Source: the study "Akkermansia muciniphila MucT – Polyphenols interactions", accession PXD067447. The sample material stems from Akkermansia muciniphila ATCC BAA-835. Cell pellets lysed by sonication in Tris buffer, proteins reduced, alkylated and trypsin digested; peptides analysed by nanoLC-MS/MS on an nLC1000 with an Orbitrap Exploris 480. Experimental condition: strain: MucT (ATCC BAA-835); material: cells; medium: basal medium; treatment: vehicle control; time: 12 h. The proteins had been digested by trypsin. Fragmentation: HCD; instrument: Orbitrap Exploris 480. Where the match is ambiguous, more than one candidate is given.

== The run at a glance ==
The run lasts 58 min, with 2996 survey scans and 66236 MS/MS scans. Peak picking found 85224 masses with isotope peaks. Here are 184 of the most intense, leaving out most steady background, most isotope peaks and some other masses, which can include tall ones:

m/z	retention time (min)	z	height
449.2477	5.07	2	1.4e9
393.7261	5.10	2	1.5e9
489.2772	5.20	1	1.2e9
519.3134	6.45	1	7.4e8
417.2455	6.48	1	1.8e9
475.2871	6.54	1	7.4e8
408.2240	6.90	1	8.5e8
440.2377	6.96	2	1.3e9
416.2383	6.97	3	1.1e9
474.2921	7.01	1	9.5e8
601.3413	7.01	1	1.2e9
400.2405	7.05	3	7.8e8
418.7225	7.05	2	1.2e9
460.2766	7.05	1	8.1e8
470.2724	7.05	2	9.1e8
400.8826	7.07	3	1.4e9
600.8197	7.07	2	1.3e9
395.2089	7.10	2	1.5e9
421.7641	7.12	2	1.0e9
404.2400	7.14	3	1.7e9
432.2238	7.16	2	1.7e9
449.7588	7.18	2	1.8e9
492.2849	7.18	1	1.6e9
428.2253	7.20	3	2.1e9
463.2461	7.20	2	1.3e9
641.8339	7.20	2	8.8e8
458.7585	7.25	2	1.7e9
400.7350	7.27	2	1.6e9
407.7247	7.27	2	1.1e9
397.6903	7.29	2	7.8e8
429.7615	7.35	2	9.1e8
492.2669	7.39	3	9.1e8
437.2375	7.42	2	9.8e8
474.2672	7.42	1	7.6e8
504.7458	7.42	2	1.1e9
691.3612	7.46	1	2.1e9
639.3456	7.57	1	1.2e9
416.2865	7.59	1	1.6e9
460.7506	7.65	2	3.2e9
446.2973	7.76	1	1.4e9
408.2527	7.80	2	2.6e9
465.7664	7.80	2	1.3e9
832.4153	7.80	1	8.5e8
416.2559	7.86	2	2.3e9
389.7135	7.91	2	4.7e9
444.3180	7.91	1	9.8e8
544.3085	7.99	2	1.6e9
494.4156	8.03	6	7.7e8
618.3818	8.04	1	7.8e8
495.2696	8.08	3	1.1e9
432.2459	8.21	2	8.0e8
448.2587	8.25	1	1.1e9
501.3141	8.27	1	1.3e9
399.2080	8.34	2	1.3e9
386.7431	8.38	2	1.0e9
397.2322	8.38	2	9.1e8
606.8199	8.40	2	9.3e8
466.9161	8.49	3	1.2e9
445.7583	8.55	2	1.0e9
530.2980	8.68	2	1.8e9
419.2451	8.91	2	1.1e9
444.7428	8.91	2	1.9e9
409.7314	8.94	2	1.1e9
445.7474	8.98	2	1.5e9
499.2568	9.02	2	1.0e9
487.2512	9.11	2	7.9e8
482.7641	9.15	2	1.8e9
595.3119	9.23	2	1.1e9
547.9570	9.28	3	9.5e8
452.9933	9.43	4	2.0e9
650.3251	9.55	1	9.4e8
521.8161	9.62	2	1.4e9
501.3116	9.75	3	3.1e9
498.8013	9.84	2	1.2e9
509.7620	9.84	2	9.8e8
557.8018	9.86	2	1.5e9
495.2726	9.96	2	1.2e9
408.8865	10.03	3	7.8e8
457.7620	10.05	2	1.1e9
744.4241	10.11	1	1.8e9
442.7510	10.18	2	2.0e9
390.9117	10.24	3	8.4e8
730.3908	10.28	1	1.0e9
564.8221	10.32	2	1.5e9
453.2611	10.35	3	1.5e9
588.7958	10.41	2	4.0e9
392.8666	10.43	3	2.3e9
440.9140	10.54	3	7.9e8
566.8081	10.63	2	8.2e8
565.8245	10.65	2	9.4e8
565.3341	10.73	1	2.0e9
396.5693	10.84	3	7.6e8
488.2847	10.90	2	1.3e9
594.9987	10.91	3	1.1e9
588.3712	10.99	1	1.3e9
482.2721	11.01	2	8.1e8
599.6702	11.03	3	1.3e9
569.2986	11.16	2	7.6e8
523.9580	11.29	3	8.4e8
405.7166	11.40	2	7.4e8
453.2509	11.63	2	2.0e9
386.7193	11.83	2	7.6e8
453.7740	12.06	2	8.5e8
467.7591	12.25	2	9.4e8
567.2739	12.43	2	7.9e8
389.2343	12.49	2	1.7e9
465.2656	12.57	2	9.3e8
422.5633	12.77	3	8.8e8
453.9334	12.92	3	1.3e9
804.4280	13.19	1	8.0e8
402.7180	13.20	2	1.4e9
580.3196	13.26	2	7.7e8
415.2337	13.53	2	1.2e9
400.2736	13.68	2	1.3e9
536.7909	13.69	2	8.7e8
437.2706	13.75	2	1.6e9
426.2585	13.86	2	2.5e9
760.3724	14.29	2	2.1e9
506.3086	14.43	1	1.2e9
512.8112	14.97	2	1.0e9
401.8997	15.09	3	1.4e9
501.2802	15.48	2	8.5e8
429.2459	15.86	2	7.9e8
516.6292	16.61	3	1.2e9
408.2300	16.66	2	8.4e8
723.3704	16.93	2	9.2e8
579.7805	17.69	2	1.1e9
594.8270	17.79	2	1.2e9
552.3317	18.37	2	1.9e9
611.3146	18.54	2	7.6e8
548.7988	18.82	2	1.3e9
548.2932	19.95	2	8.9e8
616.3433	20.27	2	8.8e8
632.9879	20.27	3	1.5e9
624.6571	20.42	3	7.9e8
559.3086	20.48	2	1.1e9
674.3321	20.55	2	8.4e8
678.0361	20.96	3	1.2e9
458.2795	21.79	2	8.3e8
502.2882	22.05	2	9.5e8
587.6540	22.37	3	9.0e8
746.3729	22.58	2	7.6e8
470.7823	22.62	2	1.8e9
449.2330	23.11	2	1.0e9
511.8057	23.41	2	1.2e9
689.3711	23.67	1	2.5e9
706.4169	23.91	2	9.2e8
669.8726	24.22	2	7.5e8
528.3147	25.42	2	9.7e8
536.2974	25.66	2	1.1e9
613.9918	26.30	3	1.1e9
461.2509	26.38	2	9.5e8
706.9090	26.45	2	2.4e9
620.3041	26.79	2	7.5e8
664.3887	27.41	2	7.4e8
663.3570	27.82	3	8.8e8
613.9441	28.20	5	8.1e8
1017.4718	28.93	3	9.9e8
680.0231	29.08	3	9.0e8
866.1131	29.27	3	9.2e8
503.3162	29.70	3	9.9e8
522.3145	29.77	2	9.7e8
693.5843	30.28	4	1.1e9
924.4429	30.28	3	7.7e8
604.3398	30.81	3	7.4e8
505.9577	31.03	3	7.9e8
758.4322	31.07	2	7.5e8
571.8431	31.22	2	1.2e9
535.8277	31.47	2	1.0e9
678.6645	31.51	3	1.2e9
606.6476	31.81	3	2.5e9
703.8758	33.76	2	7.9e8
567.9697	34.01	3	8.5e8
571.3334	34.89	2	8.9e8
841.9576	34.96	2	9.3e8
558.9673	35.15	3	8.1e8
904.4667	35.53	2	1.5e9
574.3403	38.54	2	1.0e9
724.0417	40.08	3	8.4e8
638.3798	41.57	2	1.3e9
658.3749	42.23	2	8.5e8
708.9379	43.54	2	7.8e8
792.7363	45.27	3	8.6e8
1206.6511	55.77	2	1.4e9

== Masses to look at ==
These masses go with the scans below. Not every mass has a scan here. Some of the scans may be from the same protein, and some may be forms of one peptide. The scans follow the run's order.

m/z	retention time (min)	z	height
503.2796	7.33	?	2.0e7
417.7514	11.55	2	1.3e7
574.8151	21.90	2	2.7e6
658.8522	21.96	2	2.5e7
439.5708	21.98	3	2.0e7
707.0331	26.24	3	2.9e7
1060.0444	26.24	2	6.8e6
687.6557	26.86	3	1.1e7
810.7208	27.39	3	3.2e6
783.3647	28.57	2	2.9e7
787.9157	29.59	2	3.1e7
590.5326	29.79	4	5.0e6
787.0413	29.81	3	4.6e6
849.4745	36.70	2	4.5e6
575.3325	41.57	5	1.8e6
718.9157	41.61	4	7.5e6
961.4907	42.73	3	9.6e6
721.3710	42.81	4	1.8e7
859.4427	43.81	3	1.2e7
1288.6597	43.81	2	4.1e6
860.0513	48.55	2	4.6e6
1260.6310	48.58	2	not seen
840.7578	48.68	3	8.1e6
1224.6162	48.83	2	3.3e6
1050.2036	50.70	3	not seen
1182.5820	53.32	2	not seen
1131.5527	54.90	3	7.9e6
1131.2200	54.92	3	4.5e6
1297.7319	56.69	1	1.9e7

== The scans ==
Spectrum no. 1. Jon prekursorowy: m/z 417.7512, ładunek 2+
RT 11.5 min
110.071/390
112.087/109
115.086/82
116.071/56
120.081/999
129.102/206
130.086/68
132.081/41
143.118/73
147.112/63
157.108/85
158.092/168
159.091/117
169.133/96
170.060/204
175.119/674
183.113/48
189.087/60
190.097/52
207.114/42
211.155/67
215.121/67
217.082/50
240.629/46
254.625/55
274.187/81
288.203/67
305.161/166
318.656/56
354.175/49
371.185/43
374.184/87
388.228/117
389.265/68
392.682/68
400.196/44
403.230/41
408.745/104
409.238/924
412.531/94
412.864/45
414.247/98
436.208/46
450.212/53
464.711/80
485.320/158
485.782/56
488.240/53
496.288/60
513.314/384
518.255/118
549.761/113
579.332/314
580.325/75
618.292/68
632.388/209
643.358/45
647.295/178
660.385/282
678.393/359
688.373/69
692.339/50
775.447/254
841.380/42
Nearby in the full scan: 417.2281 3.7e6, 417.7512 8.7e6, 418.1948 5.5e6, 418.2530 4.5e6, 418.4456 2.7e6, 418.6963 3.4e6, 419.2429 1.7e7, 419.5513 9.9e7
Interpretation: RVASVFR, 0.99
From: Phosphate acetyltransferase (Amuc_1428, B2UKX7)
Peaks accounted for:
  175.119 y1
  579.332 y5
  678.393 y6
  414.247 b4
  513.314 b5
  660.385 b6
  157.108 y1-H2O
  158.092 y1-NH3
  305.161 y2-NH3
  496.288 b5-NH3
  643.358 b6-NH3
  485.320 a5
  632.388 a6
  408.745 precursor-H2O^2
  409.238 precursor-NH3^2
  112.087 immonium R-NH3
  120.081 immonium F

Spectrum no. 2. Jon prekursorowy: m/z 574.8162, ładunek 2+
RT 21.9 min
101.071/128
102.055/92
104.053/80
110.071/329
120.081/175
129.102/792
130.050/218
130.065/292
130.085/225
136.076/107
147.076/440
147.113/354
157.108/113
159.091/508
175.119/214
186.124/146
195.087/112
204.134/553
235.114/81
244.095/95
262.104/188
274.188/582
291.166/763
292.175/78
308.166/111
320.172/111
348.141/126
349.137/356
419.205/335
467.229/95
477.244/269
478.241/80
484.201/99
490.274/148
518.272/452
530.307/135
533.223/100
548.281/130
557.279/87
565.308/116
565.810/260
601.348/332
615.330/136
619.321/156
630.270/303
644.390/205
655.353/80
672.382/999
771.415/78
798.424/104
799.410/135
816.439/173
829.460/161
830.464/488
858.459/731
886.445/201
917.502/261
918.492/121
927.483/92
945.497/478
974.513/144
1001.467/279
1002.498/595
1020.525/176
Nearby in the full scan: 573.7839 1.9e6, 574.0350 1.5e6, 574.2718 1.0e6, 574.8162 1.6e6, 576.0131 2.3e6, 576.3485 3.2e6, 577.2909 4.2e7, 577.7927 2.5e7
Interpretation: RYPIAAWSGK, 0.99
From: 2-dehydro-3-deoxyphosphooctonate aldolase (CXT95_07210, A0AAX0WL44)
Peaks accounted for:
  147.113 y1
  204.134 y2
  291.166 y3
  477.244 y4
  548.281 y5
  619.321 y6
  829.460 y8
  320.172 b2
  530.307 b4
  601.348 b5
  672.382 b6
  858.459 b7
  945.497 b8
  129.102 y1-H2O
  130.085 y1-NH3
  186.124 y2-H2O
  974.513 y9-H2O
  655.353 b6-NH3
  927.483 b8-H2O
  292.175 a2
  644.390 a6
  830.464 a7
  917.502 a8
  565.810 precursor-H2O^2
  136.076 immonium Y
  159.091 immonium W

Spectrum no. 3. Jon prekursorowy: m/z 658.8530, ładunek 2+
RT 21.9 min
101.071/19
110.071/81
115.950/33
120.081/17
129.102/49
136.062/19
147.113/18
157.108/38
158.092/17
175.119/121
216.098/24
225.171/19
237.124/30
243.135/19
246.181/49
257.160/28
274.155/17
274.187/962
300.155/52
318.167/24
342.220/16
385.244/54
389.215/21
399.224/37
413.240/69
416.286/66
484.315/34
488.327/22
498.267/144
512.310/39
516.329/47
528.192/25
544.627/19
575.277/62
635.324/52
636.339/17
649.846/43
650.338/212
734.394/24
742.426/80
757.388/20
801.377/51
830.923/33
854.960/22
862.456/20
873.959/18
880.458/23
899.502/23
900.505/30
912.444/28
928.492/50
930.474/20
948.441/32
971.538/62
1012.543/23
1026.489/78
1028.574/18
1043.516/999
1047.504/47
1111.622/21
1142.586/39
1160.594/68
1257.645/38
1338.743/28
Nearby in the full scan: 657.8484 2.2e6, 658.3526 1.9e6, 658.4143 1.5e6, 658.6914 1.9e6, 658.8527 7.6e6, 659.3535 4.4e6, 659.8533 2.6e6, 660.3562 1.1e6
Interpretation: RIVFPEGEDVR, 0.99
From: Phosphate acetyltransferase (Amuc_1428, B2UKX7)
Peaks accounted for:
  175.119 y1
  274.187 y2
  389.215 y3
  575.277 y5
  801.377 y7
  948.441 y8
  1047.504 y9
  1160.594 y10
  516.329 b4
  742.426 b6
  928.492 b8
  1043.516 b9
  1142.586 b10
  157.108 y1-H2O
  158.092 y1-NH3
  257.160 y2-NH3
  1026.489 b9-NH3
  649.846 precursor-H2O^2
  650.338 precursor-NH3^2
  528.192 internal PEGED
  120.081 immonium F
Probable second peptide in the scan: ILDARENLSVQVHPPER, charge 3, m/z 658.36; its peaks: b4 413.240, y4 498.267, y5 635.324, y6 734.394, y7 862.456, b9 1012.543, b12 1338.743

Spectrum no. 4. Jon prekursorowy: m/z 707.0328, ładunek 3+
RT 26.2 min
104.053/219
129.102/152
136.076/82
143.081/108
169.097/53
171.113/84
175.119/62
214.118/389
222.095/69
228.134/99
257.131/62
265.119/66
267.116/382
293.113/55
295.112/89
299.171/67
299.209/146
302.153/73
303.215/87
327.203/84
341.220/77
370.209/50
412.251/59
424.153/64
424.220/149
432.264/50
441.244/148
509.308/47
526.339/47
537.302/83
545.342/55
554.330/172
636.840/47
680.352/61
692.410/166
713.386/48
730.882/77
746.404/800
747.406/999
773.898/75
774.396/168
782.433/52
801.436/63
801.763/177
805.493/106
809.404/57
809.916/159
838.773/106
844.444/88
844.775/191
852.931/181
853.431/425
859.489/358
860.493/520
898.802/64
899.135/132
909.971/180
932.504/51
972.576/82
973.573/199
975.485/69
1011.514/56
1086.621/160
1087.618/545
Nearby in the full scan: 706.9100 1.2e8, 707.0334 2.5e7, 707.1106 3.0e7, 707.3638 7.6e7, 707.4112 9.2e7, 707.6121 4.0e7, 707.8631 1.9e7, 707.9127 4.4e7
Interpretation: VAMLSASTSGSVPELAADRTR, 0.90
From: Phosphate acetyltransferase (Amuc_1428, B2UKX7)
Peaks accounted for:
  175.119 y1
  432.264 y3
  773.898 y15^2
  809.404 y16^2
  852.931 y17^2
  171.113 b2
  302.153 b3
  1011.514 y9-NH3
  104.053 immonium M
Probable second peptide in the scan: AAAINIIPTTTGAAK, charge 2, m/z 706.91; its peaks: b2 143.081, b3 214.118, b4 327.203, b5 441.244, b6 554.330, y8 746.404, y9 859.489, y10 972.576, y11 1086.621

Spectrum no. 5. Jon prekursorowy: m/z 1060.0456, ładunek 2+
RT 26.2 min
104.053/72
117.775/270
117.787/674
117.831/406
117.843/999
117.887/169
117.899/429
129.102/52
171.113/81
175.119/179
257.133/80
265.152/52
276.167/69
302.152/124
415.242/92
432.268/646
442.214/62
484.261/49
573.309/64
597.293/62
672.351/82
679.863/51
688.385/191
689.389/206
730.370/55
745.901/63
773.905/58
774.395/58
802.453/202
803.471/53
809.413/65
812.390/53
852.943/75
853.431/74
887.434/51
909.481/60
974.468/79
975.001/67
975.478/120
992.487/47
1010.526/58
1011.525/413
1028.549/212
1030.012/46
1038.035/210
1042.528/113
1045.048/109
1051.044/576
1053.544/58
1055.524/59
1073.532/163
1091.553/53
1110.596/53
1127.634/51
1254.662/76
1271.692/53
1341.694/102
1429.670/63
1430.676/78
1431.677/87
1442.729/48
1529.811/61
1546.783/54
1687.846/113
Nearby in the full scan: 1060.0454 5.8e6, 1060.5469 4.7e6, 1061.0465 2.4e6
Same neutral mass as scan 4, in a different charge state and at about the same time. Shared peaks include scan 4's b2, b3, y1, y3, y15^2, y16^2 and y17^2.
Interpretation: VAMLSASTSGSVPELAADRTR, 0.99
From: Phosphate acetyltransferase (Amuc_1428, B2UKX7)
Peaks accounted for:
  175.119 y1
  276.167 y2
  432.268 y3
  689.389 y6
  802.453 y7
  1028.549 y9
  1127.634 y10
  1271.692 y12
  679.863 y13^2
  730.370 y14^2
  1546.783 y15
  773.905 y15^2
  809.413 y16^2
  852.943 y17^2
  909.481 y18^2
  975.001 y19^2
  1010.526 y20^2
  171.113 b2
  302.152 b3
  415.242 b4
  573.309 b6
  992.487 b11
  1091.553 b12
  1687.846 b18
  672.351 y6-NH3
  1011.525 y9-NH3
  1110.596 y10-NH3
  1254.662 y12-NH3
  1341.694 y13-NH3
  1442.729 y14-NH3
  484.261 b5-H2O
  887.434 b10-H2O
  974.468 b11-H2O
  1073.532 b12-H2O
  1051.044 precursor-H2O^2
  597.293 internal PELAAD
  104.053 immonium M

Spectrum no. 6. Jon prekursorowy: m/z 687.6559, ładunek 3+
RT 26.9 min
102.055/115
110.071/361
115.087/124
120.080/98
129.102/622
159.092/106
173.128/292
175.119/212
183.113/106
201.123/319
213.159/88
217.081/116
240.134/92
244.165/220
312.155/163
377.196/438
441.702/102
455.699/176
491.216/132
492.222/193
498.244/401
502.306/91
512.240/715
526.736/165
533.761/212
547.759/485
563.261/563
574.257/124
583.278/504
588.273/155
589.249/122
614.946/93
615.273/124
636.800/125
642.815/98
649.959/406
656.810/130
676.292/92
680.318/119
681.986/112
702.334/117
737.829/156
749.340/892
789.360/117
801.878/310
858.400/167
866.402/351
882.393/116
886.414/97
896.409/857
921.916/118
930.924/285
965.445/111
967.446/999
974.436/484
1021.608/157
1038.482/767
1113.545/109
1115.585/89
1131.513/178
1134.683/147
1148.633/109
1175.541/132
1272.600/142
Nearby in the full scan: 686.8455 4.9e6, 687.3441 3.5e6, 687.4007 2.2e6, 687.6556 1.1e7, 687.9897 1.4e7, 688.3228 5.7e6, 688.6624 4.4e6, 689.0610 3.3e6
Interpretation: LSEEKDSPHAAFWADMAR, 0.99
From: 2-dehydro-3-deoxyphosphooctonate aldolase (CXT95_07210, A0AAX0WL44)
Peaks accounted for:
  175.119 y1
  377.196 y3
  492.222 y4
  563.261 y5
  749.340 y6
  896.409 y7
  967.446 y8
  1038.482 y9
  1175.541 y10
  588.273 y10^2
  1272.600 y11
  636.800 y11^2
  680.318 y12^2
  737.829 y13^2
  801.878 y14^2
  866.402 y15^2
  930.924 y16^2
  974.436 y17^2
  649.959 y17^3
  201.123 b2
  702.334 b6
  789.360 b7
  886.414 b8
  512.240 b9^2
  547.759 b10^2
  583.278 b11^2
  656.810 b12^2
  921.916 y16-H2O^2
  183.113 b2-H2O
  312.155 b3-H2O
  173.128 a2
  217.081 internal SE
  102.055 immonium E
  110.071 immonium H
  120.080 immonium F
  159.092 immonium W

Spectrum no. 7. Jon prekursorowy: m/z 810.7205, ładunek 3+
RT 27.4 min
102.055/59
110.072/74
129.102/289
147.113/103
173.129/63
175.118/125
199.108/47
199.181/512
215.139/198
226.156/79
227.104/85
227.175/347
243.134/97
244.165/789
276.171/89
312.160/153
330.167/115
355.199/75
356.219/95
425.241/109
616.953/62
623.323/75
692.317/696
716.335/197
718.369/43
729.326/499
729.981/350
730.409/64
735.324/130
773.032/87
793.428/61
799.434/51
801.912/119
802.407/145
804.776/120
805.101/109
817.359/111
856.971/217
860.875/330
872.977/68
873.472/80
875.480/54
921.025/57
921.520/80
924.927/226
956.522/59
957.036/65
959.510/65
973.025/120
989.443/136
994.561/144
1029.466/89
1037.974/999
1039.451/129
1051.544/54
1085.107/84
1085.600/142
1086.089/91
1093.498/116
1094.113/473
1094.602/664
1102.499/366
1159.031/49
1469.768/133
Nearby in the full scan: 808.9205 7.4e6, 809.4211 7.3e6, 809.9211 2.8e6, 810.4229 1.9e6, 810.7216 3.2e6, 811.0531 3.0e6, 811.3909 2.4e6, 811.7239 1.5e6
Interpretation: IIEPEKSSDLQMFC[Propionamide]DRYER, 0.65 / anything else, 0.35
From: Phosphate acetyltransferase (Amuc_1428, B2UKX7), if the peptide is right
Peaks accounted for:
  175.118 y1
  623.323 y4
  716.335 y10^2
  817.359 y12^2
  860.875 y13^2
  924.927 y14^2
  989.443 y15^2
  1037.974 y16^2
  692.317 y16^3
  1102.499 y17^2
  1159.031 y18^2
  227.175 b2
  356.219 b3
  1029.466 y16-NH3^2
  1093.498 y17-H2O^2
  199.181 a2
  355.199 internal PEK
  102.055 immonium E

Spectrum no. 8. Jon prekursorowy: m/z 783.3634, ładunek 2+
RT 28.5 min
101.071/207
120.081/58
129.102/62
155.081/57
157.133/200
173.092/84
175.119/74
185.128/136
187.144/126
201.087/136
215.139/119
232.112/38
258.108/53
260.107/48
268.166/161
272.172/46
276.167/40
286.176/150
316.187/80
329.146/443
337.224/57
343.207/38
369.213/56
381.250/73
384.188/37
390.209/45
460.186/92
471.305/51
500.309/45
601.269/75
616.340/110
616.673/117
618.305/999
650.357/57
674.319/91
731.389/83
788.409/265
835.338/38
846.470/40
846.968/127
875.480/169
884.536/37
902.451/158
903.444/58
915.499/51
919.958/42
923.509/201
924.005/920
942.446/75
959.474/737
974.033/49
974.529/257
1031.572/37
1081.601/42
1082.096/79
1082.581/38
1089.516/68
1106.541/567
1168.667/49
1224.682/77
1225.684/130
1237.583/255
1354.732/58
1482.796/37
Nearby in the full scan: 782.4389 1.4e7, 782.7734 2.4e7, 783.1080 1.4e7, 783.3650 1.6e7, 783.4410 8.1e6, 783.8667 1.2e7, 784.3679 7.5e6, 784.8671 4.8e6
Interpretation: AEQMFGNGLPMNTR, 0.99
From: Phosphate acetyltransferase (Amuc_1428, B2UKX7)
Peaks accounted for:
  175.119 y1
  276.167 y2
  390.209 y3
  618.305 y5
  731.389 y6
  788.409 y7
  902.451 y8
  959.474 y9
  1106.541 y10
  1237.583 y11
  201.087 b2
  329.146 b3
  460.186 b4
  835.338 b8
  942.446 y9-NH3
  1089.516 y10-NH3
  674.319 y12-H2O^2
  173.092 a2
  232.112 internal QM-CO
  258.108 internal EQ
  260.107 internal QM
  268.166 internal GLP
  101.071 immonium Q
  120.081 immonium F
Probable second peptide in the scan: AITITPGPIQEGPWGKVEKAPR, charge 3, m/z 782.44; its peaks: b2 185.128, y2 272.172, b3 286.176, y3 343.207, y4 471.305, b5 500.309, y8 884.536, y11 1224.682

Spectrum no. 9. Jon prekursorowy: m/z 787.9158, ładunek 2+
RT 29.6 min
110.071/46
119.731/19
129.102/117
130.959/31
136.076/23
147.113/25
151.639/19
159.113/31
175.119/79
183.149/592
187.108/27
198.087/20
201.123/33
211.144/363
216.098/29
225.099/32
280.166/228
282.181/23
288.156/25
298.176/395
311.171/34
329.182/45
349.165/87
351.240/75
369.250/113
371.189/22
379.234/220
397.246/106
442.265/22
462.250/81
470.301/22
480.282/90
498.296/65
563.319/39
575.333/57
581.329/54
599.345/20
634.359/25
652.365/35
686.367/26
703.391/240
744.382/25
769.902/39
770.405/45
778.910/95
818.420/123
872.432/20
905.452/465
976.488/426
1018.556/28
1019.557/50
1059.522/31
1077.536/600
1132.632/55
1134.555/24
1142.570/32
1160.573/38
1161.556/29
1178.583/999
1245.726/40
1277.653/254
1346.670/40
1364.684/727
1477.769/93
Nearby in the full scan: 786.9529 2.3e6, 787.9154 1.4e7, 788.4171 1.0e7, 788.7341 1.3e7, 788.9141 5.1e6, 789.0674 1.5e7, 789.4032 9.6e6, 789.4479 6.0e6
Interpretation: VTPVLNSFLEPCGAK, 0.90
From: 2-dehydro-3-deoxyphosphooctonate aldolase (CXT95_07210, A0AAX0WL44)
Peaks accounted for:
  147.113 y1
  1178.583 y11
  1277.653 y12
  201.123 b2
  298.176 b3
  397.246 b4
  129.102 y1-H2O
  1160.573 y11-H2O
  1161.556 y11-NH3
  280.166 b3-H2O
  379.234 b4-H2O
  369.250 a4
  778.910 precursor-H2O^2

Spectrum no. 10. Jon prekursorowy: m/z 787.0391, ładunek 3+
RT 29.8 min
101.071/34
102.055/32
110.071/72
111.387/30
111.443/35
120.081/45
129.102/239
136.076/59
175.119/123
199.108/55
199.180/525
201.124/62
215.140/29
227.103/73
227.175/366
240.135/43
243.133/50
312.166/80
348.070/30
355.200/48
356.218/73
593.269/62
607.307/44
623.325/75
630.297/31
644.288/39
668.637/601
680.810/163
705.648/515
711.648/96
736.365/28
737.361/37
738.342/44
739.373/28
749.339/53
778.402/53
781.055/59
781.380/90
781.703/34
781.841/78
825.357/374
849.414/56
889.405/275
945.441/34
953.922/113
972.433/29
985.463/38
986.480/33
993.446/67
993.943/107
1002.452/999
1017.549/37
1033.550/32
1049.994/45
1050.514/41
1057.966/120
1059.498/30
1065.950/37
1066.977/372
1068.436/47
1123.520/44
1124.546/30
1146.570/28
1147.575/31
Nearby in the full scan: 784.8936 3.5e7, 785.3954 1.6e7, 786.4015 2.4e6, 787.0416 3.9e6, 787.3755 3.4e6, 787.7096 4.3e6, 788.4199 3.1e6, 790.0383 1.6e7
Interpretation: IIEPEKSSDLQMFCDRYER, 0.99
From: Phosphate acetyltransferase (Amuc_1428, B2UKX7)
Peaks accounted for:
  175.119 y1
  623.325 y4
  312.166 y4^2
  680.810 y10^2
  781.841 y12^2
  825.357 y13^2
  889.405 y14^2
  953.922 y15^2
  1002.452 y16^2
  668.637 y16^3
  1066.977 y17^2
  711.648 y17^3
  1123.520 y18^2
  227.175 b2
  356.218 b3
  993.446 y16-H2O^2
  993.943 y16-NH3^2
  1057.966 y17-H2O^2
  199.180 a2
  199.108 internal EP-CO
  215.140 internal IE-CO
  227.103 internal EP
  243.133 internal IE
  355.200 internal PEK
  644.288 internal PEKSSD
  101.071 immonium Q
  102.055 immonium E
  120.081 immonium F
  136.076 immonium Y

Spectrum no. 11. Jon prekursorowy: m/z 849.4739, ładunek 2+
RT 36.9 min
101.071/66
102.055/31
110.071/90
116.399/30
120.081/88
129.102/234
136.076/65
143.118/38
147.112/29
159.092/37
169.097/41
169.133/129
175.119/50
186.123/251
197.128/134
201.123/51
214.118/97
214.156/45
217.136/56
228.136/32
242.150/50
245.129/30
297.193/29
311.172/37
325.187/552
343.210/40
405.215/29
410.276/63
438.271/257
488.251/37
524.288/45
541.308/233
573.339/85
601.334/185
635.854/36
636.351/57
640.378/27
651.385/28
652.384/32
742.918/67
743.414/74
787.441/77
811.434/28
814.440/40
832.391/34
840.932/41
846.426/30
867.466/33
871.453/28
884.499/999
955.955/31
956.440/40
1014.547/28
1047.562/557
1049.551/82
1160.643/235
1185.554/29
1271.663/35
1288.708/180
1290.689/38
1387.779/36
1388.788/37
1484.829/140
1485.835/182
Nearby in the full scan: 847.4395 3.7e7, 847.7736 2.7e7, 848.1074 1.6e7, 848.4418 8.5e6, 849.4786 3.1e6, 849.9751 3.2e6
Interpretation: NVPVQIYPFVPTPAR, 0.99
From: 2-dehydro-3-deoxyphosphooctonate aldolase (CXT95_07210, A0AAX0WL44)
Peaks accounted for:
  175.119 y1
  343.210 y3
  541.308 y5
  640.378 y6
  787.441 y7
  884.499 y8
  1047.562 y9
  524.288 y9^2
  1160.643 y10
  1288.708 y11
  1387.779 y12
  1484.829 y13
  742.918 y13^2
  214.118 b2
  311.172 b3
  651.385 b6
  814.440 b7
  867.466 y8-NH3
  635.854 y11-H2O^2
  636.351 y11-NH3^2
  186.123 a2
  169.097 internal PA
  169.133 internal VP-CO
  197.128 internal VP
  214.156 internal QI-CO
  217.136 internal PF-CO
  228.136 internal VQ
  242.150 internal QI
  245.129 internal PF
  325.187 internal PVQ
  405.215 internal QIY
  438.271 internal PVQI
  601.334 internal PVQIY
  101.071 immonium Q
  120.081 immonium F
  136.076 immonium Y
  743.414 y13^2 13C
  1388.788 y12 13C
  1485.835 y13 13C

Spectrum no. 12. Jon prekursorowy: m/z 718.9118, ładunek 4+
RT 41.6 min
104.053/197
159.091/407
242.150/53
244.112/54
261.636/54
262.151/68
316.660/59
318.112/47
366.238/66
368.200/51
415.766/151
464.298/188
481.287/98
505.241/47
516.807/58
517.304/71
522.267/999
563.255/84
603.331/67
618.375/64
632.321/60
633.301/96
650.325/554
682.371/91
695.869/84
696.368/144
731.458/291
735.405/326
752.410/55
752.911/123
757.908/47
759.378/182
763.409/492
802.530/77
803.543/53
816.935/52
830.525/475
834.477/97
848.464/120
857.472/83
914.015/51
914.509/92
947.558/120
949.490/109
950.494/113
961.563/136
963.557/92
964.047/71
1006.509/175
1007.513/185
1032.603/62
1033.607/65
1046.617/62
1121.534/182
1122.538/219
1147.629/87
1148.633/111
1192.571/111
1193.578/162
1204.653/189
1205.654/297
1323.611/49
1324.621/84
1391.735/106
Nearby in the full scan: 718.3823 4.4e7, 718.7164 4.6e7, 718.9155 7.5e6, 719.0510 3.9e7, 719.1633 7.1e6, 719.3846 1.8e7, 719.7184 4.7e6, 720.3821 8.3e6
Interpretation: YRQDPVPTKPLFAISIVLVPEFSKK, 0.90
From: Phosphate acetyltransferase (Amuc_1428, B2UKX7)
Peaks accounted for:
  735.405 y6
  368.200 y6^2
  834.477 y7
  947.558 y8
  1046.617 y9
  563.255 b4
  759.378 b6
  857.472 b15^2
  914.015 b16^2
  963.557 b17^2
  848.464 b15-H2O^2
  914.509 b16^2 13C
Probable second peptide in the scan: RPPIPGLVMADGWLQPYSR, charge 3, m/z 718.38; its peaks: y2 262.151, b4 464.298, y4 522.267, b6 618.375, y5 650.325, b7 731.458, y6 763.409, b8 830.525, y7 949.490, b9 961.563, y8 1006.509, b10 1032.603, y9 1121.534, b11 1147.629, y10 1192.571, b12 1204.653, y11 1323.611

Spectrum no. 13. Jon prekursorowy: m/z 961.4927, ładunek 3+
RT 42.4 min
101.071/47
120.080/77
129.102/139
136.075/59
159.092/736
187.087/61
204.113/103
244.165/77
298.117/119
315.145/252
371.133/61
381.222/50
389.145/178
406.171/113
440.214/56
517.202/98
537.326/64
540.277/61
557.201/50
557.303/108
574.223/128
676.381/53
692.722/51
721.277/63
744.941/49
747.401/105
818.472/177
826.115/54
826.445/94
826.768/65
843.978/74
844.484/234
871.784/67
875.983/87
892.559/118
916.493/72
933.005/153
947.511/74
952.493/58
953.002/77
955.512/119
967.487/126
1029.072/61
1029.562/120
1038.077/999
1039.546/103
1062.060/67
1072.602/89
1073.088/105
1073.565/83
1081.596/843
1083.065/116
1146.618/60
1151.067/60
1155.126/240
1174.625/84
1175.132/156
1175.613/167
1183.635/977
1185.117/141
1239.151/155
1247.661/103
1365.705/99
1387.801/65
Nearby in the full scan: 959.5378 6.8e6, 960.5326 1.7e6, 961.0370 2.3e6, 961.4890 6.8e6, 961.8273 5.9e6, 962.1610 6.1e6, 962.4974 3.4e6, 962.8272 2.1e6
Interpretation: SDWQGFSPLNDFTGPLLDNLKRHPK, 0.99
From: Phosphate acetyltransferase (Amuc_1428, B2UKX7)
Peaks accounted for:
  244.165 y2
  381.222 y3
  537.326 y4
  892.559 y7
  1387.801 y12
  744.941 y13^2
  818.472 y14^2
  875.983 y15^2
  933.005 y16^2
  1038.077 y18^2
  1081.596 y19^2
  1155.126 y20^2
  1183.635 y21^2
  1247.661 y22^2
  389.145 b3
  517.202 b4
  574.223 b5
  129.102 y1-H2O
  1029.072 y18-H2O^2
  1029.562 y18-NH3^2
  1073.088 y19-NH3^2
  1146.618 y20-NH3^2
  1174.625 y21-H2O^2
  1175.132 y21-NH3^2
  1239.151 y22-NH3^2
  371.133 b3-H2O
  557.201 b5-NH3
  315.145 internal WQ
  440.214 internal PLND
  101.071 immonium Q
  120.080 immonium F
  159.092 immonium W

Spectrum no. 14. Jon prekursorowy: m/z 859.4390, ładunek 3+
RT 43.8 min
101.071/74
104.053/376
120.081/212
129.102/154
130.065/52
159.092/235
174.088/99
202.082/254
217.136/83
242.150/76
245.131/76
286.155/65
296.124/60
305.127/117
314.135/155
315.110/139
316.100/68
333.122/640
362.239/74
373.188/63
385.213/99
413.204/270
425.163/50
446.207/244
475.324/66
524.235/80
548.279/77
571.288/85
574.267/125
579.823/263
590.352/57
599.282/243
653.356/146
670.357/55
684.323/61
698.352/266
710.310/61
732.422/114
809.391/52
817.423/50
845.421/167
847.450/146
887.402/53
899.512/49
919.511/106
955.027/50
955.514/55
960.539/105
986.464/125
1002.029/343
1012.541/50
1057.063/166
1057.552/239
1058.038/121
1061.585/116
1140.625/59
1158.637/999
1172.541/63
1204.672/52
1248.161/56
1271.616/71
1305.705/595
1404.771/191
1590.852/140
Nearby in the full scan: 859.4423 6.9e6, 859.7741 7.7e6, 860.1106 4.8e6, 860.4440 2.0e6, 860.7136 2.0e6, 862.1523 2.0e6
Interpretation: NSMLQPSEVWVFPTLDAADISKK, 0.99
From: Phosphate acetyltransferase (Amuc_1428, B2UKX7)
Peaks accounted for:
  362.239 y3
  475.324 y4
  590.352 y5
  732.422 y7
  847.450 y8
  960.539 y9
  1061.585 y10
  1158.637 y11
  579.823 y11^2
  1305.705 y12
  653.356 y12^2
  1404.771 y13
  1590.852 y14
  1002.029 y18^2
  202.082 b2
  333.122 b3
  446.207 b4
  574.267 b5
  986.464 b9
  1172.541 b10
  1271.616 b11
  129.102 y1-H2O
  1140.625 y11-H2O
  1057.552 y19-NH3^2
  315.110 b3-H2O
  316.100 b3-NH3
  174.088 a2
  305.127 a3
  217.136 internal ML-CO
  242.150 internal LQ
  245.131 internal ML
  286.155 internal VW
  296.124 internal PSE-H2O
  314.135 internal PSE
  373.188 internal MLQ
  413.204 internal PSEV
  599.282 internal PSEVW
  698.352 internal PSEVWV
  101.071 immonium Q
  104.053 immonium M
  120.081 immonium F
  159.092 immonium W

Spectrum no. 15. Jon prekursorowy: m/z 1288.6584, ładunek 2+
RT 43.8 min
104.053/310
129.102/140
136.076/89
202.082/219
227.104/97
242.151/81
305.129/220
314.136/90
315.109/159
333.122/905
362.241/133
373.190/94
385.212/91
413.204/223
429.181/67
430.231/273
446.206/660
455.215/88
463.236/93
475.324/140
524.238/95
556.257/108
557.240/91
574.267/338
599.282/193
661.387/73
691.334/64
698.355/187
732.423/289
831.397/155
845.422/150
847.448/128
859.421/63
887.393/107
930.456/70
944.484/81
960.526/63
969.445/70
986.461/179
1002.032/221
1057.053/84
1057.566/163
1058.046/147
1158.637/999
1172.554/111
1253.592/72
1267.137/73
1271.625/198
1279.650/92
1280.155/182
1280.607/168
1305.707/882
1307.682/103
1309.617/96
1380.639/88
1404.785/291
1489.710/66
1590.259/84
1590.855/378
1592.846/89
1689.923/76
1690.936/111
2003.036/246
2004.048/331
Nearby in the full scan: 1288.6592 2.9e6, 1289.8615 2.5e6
The same neutral mass as scan 14, at another charge and at about the same time. The peaks in common include scan 14's y7, y8, y9, y11, y12, y13, y14 and y18^2.
Interpretation: NSMLQPSEVWVFPTLDAADISKK, 0.99
From: Phosphate acetyltransferase (Amuc_1428, B2UKX7)
Peaks accounted for:
  362.241 y3
  475.324 y4
  661.387 y6
  732.423 y7
  847.448 y8
  960.526 y9
  1158.637 y11
  1305.707 y12
  1404.785 y13
  1590.855 y14
  1689.923 y15
  2003.036 y18
  1002.032 y18^2
  202.082 b2
  333.122 b3
  446.206 b4
  574.267 b5
  887.393 b8
  986.461 b9
  1172.554 b10
  1271.625 b11
  129.102 y1-H2O
  944.484 y17-H2O^2
  1057.053 y19-H2O^2
  315.109 b3-H2O
  429.181 b4-NH3
  556.257 b5-H2O
  557.240 b5-NH3
  969.445 b9-NH3
  1253.592 b11-H2O
  305.129 a3
  1279.650 precursor-H2O^2
  1280.155 precursor-NH3^2
  242.151 internal LQ
  314.136 internal PSE
  373.190 internal MLQ
  413.204 internal PSEV
  599.282 internal PSEVW
  698.355 internal PSEVWV
  104.053 immonium M
  1690.936 y15 13C
  2004.048 y18 13C

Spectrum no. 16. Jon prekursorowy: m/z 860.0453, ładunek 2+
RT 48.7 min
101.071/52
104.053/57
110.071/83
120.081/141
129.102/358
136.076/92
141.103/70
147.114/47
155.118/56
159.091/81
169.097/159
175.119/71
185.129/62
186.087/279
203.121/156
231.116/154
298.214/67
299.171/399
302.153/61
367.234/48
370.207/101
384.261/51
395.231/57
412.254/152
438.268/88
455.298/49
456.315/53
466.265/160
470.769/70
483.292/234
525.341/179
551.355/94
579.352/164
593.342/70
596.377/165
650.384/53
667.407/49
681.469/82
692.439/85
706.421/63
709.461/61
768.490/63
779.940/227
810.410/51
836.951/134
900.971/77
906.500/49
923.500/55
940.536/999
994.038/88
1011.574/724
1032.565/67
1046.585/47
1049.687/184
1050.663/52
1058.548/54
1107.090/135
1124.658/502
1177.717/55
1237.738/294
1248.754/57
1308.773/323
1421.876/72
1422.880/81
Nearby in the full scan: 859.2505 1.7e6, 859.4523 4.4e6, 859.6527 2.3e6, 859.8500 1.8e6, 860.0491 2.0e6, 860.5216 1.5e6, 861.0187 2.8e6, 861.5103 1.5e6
Interpretation: AGVPILLGRK[Acetyl]EVIRR, 0.50 / anything else, 0.50
From: a variant or close relative of Phosphate acetyltransferase (Amuc_1428, B2UKX7), if the peptide is right
Peaks accounted for:
  175.119 y1
  438.268 b5
  551.355 b6
  101.071 a2

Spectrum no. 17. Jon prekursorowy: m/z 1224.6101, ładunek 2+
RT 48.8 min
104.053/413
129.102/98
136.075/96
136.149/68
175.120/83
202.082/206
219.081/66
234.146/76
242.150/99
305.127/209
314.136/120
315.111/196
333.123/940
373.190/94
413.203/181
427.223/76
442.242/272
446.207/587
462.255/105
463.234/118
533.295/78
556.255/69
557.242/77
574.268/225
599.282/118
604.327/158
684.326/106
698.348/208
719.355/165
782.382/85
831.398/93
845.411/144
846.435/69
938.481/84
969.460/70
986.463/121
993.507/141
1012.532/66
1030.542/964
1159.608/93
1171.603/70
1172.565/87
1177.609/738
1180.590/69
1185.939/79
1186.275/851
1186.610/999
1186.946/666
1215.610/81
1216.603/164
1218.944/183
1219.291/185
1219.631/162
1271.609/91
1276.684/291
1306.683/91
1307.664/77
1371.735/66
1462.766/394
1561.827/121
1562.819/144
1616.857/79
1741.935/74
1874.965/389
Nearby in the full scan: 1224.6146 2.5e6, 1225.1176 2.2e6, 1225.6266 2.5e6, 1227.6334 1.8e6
Compared with scan 14, the neutral mass is about 128.09 Da lighter. Recurring here: scan 14's b2, b3, b4, b5, b9 and b11. Shifted by that mass: that scan's y3 to 234.146 (y2 here), y5 to 462.255 (y4 here), y7 to 604.327 (y6 here), y8 to 719.355 (y7 here), y11 to 1030.542 (y10 here).
Interpretation: NSMLQPSEVWVFPTLDAADISK, 0.99
From: Phosphate acetyltransferase (Amuc_1428, B2UKX7)
Peaks accounted for:
  234.146 y2
  462.255 y4
  533.295 y5
  604.327 y6
  719.355 y7
  1030.542 y10
  1177.609 y11
  1276.684 y12
  1462.766 y13
  1561.827 y14
  1874.965 y17
  202.082 b2
  333.123 b3
  446.207 b4
  574.268 b5
  986.463 b9
  1271.609 b11
  129.102 y1-H2O
  1012.532 y10-H2O
  1159.608 y11-H2O
  993.507 y18-NH3^2
  315.111 b3-H2O
  556.255 b5-H2O
  557.242 b5-NH3
  305.127 a3
  1215.610 precursor-H2O^2
  219.081 internal SM
  242.150 internal LQ
  314.136 internal PSE
  373.190 internal MLQ
  413.203 internal PSEV
  599.282 internal PSEVW
  698.348 internal PSEVWV
  104.053 immonium M
  1562.819 y14 13C

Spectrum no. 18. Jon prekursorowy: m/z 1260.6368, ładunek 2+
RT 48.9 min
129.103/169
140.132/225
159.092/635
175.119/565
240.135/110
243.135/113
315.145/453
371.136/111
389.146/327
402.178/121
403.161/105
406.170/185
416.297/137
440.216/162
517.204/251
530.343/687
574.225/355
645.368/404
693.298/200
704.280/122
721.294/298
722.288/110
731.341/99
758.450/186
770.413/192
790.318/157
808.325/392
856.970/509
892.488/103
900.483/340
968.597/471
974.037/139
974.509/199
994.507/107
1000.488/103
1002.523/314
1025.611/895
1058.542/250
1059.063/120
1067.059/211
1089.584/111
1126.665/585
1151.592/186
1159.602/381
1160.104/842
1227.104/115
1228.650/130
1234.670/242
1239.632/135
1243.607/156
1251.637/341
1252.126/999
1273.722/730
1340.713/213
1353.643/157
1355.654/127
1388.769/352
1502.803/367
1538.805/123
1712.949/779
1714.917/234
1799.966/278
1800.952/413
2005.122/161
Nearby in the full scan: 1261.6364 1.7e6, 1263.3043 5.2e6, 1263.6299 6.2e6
Relative to scan 13, the neutral mass is about 362.20 Da lighter. The peaks in common include that scan's b3, b4 and b5. Moved by the same mass, divided by the ion's charge: scan 13's y12 to 1025.611 (y9 here), y18^2 to 856.970 (y15^2 here), y19^2 to 900.483 (y16^2 here), y21^2 to 1002.523 (y18^2 here).
Interpretation: SDWQGFSPLNDFTGPLLDNLKR, 0.99
From: Phosphate acetyltransferase (Amuc_1428, B2UKX7)
Peaks accounted for:
  175.119 y1
  416.297 y3
  530.343 y4
  645.368 y5
  758.450 y6
  968.597 y8
  1025.611 y9
  1126.665 y10
  1273.722 y11
  1388.769 y12
  1502.803 y13
  1712.949 y15
  856.970 y15^2
  1799.966 y16
  900.483 y16^2
  1002.523 y18^2
  1159.602 y20^2
  389.146 b3
  517.204 b4
  574.225 b5
  721.294 b6
  808.325 b7
  371.136 b3-H2O
  704.280 b6-NH3
  790.318 b7-H2O
  693.298 a6
  1251.637 precursor-H2O^2
  1252.126 precursor-NH3^2
  315.145 internal WQ
  440.216 internal PLND
  159.092 immonium W
  1160.104 y20^2 13C

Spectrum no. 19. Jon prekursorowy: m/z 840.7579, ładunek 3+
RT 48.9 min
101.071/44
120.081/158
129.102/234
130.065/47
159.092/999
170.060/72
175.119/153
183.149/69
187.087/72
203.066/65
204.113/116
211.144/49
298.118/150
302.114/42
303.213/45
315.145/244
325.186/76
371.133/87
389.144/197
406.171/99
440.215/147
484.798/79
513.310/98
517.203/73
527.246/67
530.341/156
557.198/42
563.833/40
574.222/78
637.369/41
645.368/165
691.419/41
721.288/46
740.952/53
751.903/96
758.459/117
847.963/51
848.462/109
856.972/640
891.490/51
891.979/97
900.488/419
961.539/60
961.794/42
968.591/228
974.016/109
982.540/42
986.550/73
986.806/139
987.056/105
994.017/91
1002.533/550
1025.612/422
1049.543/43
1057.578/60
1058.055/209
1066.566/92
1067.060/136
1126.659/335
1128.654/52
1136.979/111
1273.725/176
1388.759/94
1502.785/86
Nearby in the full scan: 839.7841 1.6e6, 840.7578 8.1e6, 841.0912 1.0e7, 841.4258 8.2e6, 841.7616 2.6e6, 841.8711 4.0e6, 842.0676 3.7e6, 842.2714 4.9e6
Same neutral mass as scan 18, in a different charge state and at about the same time. The peaks in common include scan 18's y9, y10, y11, y12, y13, y15^2, y16^2 and y18^2.
Interpretation: SDWQGFSPLNDFTGPLLDNLKR, 0.99
From: Phosphate acetyltransferase (Amuc_1428, B2UKX7)
Peaks accounted for:
  175.119 y1
  303.213 y2
  530.341 y4
  645.368 y5
  758.459 y6
  968.591 y8
  484.798 y8^2
  1025.612 y9
  513.310 y9^2
  1126.659 y10
  563.833 y10^2
  1273.725 y11
  637.369 y11^2
  1388.759 y12
  1502.785 y13
  751.903 y13^2
  856.972 y15^2
  900.488 y16^2
  974.016 y17^2
  1002.533 y18^2
  1066.566 y19^2
  203.066 b2
  389.144 b3
  517.203 b4
  574.222 b5
  721.288 b6
  847.963 y15-H2O^2
  848.462 y15-NH3^2
  891.490 y16-H2O^2
  891.979 y16-NH3^2
  994.017 y18-NH3^2
  1058.055 y19-NH3^2
  371.133 b3-H2O
  557.198 b5-NH3
  183.149 internal PL-CO
  211.144 internal PL
  302.114 internal DW
  315.145 internal WQ
  325.186 internal PLN
  440.215 internal PLND
  101.071 immonium Q
  120.081 immonium F
  159.092 immonium W
  1067.060 y19^2 13C

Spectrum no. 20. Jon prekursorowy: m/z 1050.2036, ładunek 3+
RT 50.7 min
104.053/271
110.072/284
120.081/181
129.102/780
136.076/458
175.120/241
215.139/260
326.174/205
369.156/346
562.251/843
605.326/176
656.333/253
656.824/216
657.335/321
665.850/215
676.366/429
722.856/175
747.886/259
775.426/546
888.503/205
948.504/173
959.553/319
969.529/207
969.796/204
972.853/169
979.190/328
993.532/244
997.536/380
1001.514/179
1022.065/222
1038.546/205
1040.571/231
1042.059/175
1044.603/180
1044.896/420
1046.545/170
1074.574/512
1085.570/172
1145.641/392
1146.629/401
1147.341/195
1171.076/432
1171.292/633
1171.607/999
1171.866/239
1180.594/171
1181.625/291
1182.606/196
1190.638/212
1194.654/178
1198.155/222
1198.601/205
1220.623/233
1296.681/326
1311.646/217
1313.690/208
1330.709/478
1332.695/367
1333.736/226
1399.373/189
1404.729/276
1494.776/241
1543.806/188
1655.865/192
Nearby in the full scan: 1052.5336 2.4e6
Interpretation: EIVSEPVHFAAMMVLYGQADAIVAGNMKR picked at isotope +1, 0.90
From: Phosphate acetyltransferase (Amuc_1428, B2UKX7)
Peaks accounted for:
  175.120 y1
  605.326 y5
  676.366 y6
  775.426 y7
  888.503 y8
  959.553 y9
  1074.574 y10
  1330.709 y13
  665.850 y13^2
  1038.546 b9
  1180.594 b11
  1311.646 b12
  656.333 b12^2
  657.335 y13-NH3^2
  1046.545 y20-H2O^2
  215.139 a2
  326.174 internal EPV
  104.053 immonium M
  110.072 immonium H
  120.081 immonium F
  136.076 immonium Y

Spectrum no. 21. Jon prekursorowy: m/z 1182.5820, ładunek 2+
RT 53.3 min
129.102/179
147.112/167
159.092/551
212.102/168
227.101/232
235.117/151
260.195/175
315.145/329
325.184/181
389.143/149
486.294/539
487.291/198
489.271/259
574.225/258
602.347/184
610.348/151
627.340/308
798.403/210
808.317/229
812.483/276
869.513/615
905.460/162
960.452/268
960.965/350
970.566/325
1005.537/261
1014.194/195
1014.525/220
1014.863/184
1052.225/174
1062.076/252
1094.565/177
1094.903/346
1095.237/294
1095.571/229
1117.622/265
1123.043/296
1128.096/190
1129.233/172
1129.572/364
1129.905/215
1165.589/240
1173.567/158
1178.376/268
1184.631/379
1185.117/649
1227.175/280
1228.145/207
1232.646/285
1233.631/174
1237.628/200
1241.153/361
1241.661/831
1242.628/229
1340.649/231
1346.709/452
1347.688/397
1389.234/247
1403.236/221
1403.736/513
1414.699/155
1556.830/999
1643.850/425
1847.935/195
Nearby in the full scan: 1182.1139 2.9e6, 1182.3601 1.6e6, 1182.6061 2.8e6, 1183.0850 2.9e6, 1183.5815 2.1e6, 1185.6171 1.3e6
Relative to scan 19, the neutral mass is about 156.10 Da lighter. Shared peaks include that scan's b3 and b5. Moved by the same mass: that scan's y2 to 147.112 (y1 here), y5 to 489.271 (y4 here), y6 to 602.347 (y5 here), y8 to 812.483 (y7 here), y9 to 869.513 (y8 here).
Interpretation: SDWQGFSPLNDFTGPLLDNLK, 0.99
From: Phosphate acetyltransferase (Amuc_1428, B2UKX7)
Peaks accounted for:
  147.112 y1
  260.195 y2
  489.271 y4
  602.347 y5
  812.483 y7
  869.513 y8
  970.566 y9
  1117.622 y10
  1232.646 y11
  1346.709 y12
  1556.830 y14
  1643.850 y15
  1847.935 y17
  389.143 b3
  574.225 b5
  808.317 b7
  129.102 y1-H2O
  1173.567 precursor-H2O^2
  325.184 internal PLN
  159.092 immonium W

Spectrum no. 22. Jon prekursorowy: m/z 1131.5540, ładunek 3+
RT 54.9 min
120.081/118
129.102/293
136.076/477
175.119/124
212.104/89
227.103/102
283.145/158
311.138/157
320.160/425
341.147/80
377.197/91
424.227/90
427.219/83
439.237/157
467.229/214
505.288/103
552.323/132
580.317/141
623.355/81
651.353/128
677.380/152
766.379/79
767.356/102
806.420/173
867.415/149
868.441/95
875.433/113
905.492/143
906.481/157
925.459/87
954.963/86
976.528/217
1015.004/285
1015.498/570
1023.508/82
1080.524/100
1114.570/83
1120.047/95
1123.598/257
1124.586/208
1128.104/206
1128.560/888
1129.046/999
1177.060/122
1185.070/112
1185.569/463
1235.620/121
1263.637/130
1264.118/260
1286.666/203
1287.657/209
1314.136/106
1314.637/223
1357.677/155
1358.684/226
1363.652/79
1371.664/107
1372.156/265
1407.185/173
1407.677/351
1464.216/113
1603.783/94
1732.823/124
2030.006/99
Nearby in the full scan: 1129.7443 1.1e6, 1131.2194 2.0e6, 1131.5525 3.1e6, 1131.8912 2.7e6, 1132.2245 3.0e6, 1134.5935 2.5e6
Interpretation: GVYFLADTGVNPEPTVEN[Deamidated]MAYFAVETAKMAR, 0.75 / anything else, 0.25
From: Phosphate acetyltransferase (Amuc_1428, B2UKX7), if the peptide is right
Peaks accounted for:
  175.119 y1
  377.197 y3
  505.288 y4
  677.380 y6
  806.420 y7
  905.492 y8
  976.528 y9
  1123.598 y10
  1286.666 y11
  1357.677 y12
  1603.783 y14
  1732.823 y15
  2030.006 y18
  1015.498 y18^2
  1185.569 y21^2
  1314.136 y24^2
  1371.664 y25^2
  1407.185 y26^2
  320.160 b3
  467.229 b4
  580.317 b5
  651.353 b6
  766.379 b7
  867.415 b8
  1023.508 b10
  1363.652 b13
  1177.060 y21-NH3^2
  129.102 a2
  439.237 a4
  552.323 a5
  623.355 a6
  212.104 internal NP
  227.103 internal PE
  283.145 internal YF-CO
  311.138 internal YF
  341.147 internal NPE
  424.227 internal YFL
  427.219 internal EPTV
  120.081 immonium F
  136.076 immonium Y
  1314.637 y24^2 13C
  1358.684 y12 13C
  1372.156 y25^2 13C
  1407.677 y26^2 13C

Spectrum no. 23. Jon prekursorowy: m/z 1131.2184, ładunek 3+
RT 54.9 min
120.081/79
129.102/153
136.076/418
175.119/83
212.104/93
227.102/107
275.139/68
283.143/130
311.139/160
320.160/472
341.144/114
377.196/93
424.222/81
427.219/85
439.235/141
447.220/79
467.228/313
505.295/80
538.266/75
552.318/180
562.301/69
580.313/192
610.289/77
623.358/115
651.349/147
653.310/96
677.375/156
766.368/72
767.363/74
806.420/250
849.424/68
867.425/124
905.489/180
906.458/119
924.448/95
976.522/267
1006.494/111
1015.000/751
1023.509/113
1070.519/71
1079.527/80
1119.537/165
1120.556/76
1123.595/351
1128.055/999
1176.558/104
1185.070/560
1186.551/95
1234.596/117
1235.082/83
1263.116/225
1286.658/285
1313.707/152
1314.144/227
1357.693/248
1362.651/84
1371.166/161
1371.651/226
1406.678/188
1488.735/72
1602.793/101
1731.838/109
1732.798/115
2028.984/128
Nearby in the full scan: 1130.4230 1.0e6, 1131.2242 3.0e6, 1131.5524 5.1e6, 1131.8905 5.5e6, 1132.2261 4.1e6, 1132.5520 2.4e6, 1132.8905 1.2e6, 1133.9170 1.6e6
Interpretation: GVYFLADTGVNPEPTVENMAYFAVETAKMAR, 0.99
From: Phosphate acetyltransferase (Amuc_1428, B2UKX7)
Peaks accounted for:
  175.119 y1
  377.196 y3
  505.295 y4
  677.375 y6
  806.420 y7
  905.489 y8
  976.522 y9
  1123.595 y10
  562.301 y10^2
  1286.658 y11
  1357.693 y12
  1488.735 y13
  1602.793 y14
  1731.838 y15
  2028.984 y18
  1015.000 y18^2
  1079.527 y19^2
  1128.055 y20^2
  1185.070 y21^2
  1263.116 y23^2
  1371.166 y25^2
  1406.678 y26^2
  320.160 b3
  467.228 b4
  580.313 b5
  651.349 b6
  766.368 b7
  867.425 b8
  924.448 b9
  1023.509 b10
  1234.596 b12
  1006.494 y18-NH3^2
  1070.519 y19-H2O^2
  1176.558 y21-NH3^2
  1362.651 y25-NH3^2
  849.424 b8-H2O
  1119.537 b11-H2O
  129.102 a2
  439.235 a4
  552.318 a5
  623.358 a6
  212.104 internal NP
  227.102 internal PE
  283.143 internal YF-CO
  311.139 internal YF
  341.144 internal NPE
  424.222 internal YFL
  427.219 internal EPTV
  120.081 immonium F
  136.076 immonium Y

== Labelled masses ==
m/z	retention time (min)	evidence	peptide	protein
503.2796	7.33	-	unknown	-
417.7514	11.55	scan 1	RVASVFR	Phosphate acetyltransferase (B2UKX7)
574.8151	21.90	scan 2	RYPIAAWSGK	2-dehydro-3-deoxyphosphooctonate aldolase (A0AAX0WL44)
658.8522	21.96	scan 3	RIVFPEGEDVR	Phosphate acetyltransferase (B2UKX7)
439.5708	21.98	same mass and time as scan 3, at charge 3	RIVFPEGEDVR	Phosphate acetyltransferase (B2UKX7)
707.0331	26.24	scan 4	VAMLSASTSGSVPELAADRTR	Phosphate acetyltransferase (B2UKX7)
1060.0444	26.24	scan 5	VAMLSASTSGSVPELAADRTR	Phosphate acetyltransferase (B2UKX7)
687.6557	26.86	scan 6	LSEEKDSPHAAFWADMAR	2-dehydro-3-deoxyphosphooctonate aldolase (A0AAX0WL44)
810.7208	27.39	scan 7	IIEPEKSSDLQMFC[Propionamide]DRYER (uncertain)	Phosphate acetyltransferase (B2UKX7), if the peptide is right
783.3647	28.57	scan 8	AEQMFGNGLPMNTR	Phosphate acetyltransferase (B2UKX7)
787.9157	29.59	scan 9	VTPVLNSFLEPCGAK	2-dehydro-3-deoxyphosphooctonate aldolase (A0AAX0WL44)
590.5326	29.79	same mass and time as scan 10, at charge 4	IIEPEKSSDLQMFCDRYER	Phosphate acetyltransferase (B2UKX7)
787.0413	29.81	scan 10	IIEPEKSSDLQMFCDRYER	Phosphate acetyltransferase (B2UKX7)
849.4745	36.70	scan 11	NVPVQIYPFVPTPAR	2-dehydro-3-deoxyphosphooctonate aldolase (A0AAX0WL44)
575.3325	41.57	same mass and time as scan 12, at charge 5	YRQDPVPTKPLFAISIVLVPEFSKK	Phosphate acetyltransferase (B2UKX7)
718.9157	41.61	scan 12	YRQDPVPTKPLFAISIVLVPEFSKK	Phosphate acetyltransferase (B2UKX7)
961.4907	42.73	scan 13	SDWQGFSPLNDFTGPLLDNLKRHPK	Phosphate acetyltransferase (B2UKX7)
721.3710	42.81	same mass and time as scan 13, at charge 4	SDWQGFSPLNDFTGPLLDNLKRHPK	Phosphate acetyltransferase (B2UKX7)
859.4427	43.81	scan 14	NSMLQPSEVWVFPTLDAADISKK	Phosphate acetyltransferase (B2UKX7)
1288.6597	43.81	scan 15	NSMLQPSEVWVFPTLDAADISKK	Phosphate acetyltransferase (B2UKX7)
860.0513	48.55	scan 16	AGVPILLGRK[Acetyl]EVIRR (uncertain)	a variant or close relative of Phosphate acetyltransferase (B2UKX7), if the peptide is right
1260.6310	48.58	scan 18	SDWQGFSPLNDFTGPLLDNLKR	Phosphate acetyltransferase (B2UKX7)
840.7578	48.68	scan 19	SDWQGFSPLNDFTGPLLDNLKR	Phosphate acetyltransferase (B2UKX7)
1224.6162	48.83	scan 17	NSMLQPSEVWVFPTLDAADISK	Phosphate acetyltransferase (B2UKX7)
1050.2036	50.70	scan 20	EIVSEPVHFAAMMVLYGQADAIVAGNMKR picked at isotope +1	Phosphate acetyltransferase (B2UKX7)
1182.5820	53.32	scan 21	SDWQGFSPLNDFTGPLLDNLK	Phosphate acetyltransferase (B2UKX7)
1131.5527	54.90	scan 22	GVYFLADTGVNPEPTVEN[Deamidated]MAYFAVETAKMAR (uncertain)	Phosphate acetyltransferase (B2UKX7), if the peptide is right
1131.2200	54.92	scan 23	GVYFLADTGVNPEPTVENMAYFAVETAKMAR	Phosphate acetyltransferase (B2UKX7)
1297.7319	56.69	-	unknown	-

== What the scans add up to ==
- Scans 1, 3, 4, 5, 8, 10, 12, 13, 14, 15, 17, 18, 19, 20, 21 and 23: 13 peptides of Phosphate acetyltransferase (Amuc_1428, B2UKX7). These scans cover residues 2-37, 78-145, 150-174, 179-209, 218-238 and 281-303 of its 363 residues. Scans 7, 16 and 22 may belong here too.
- Scans 2, 6, 9 and 11: 4 peptides of 2-dehydro-3-deoxyphosphooctonate aldolase (CXT95_07210, A0AAX0WL44). These scans cover residues 18-32, 65-74 and 163-195 of its 221 residues.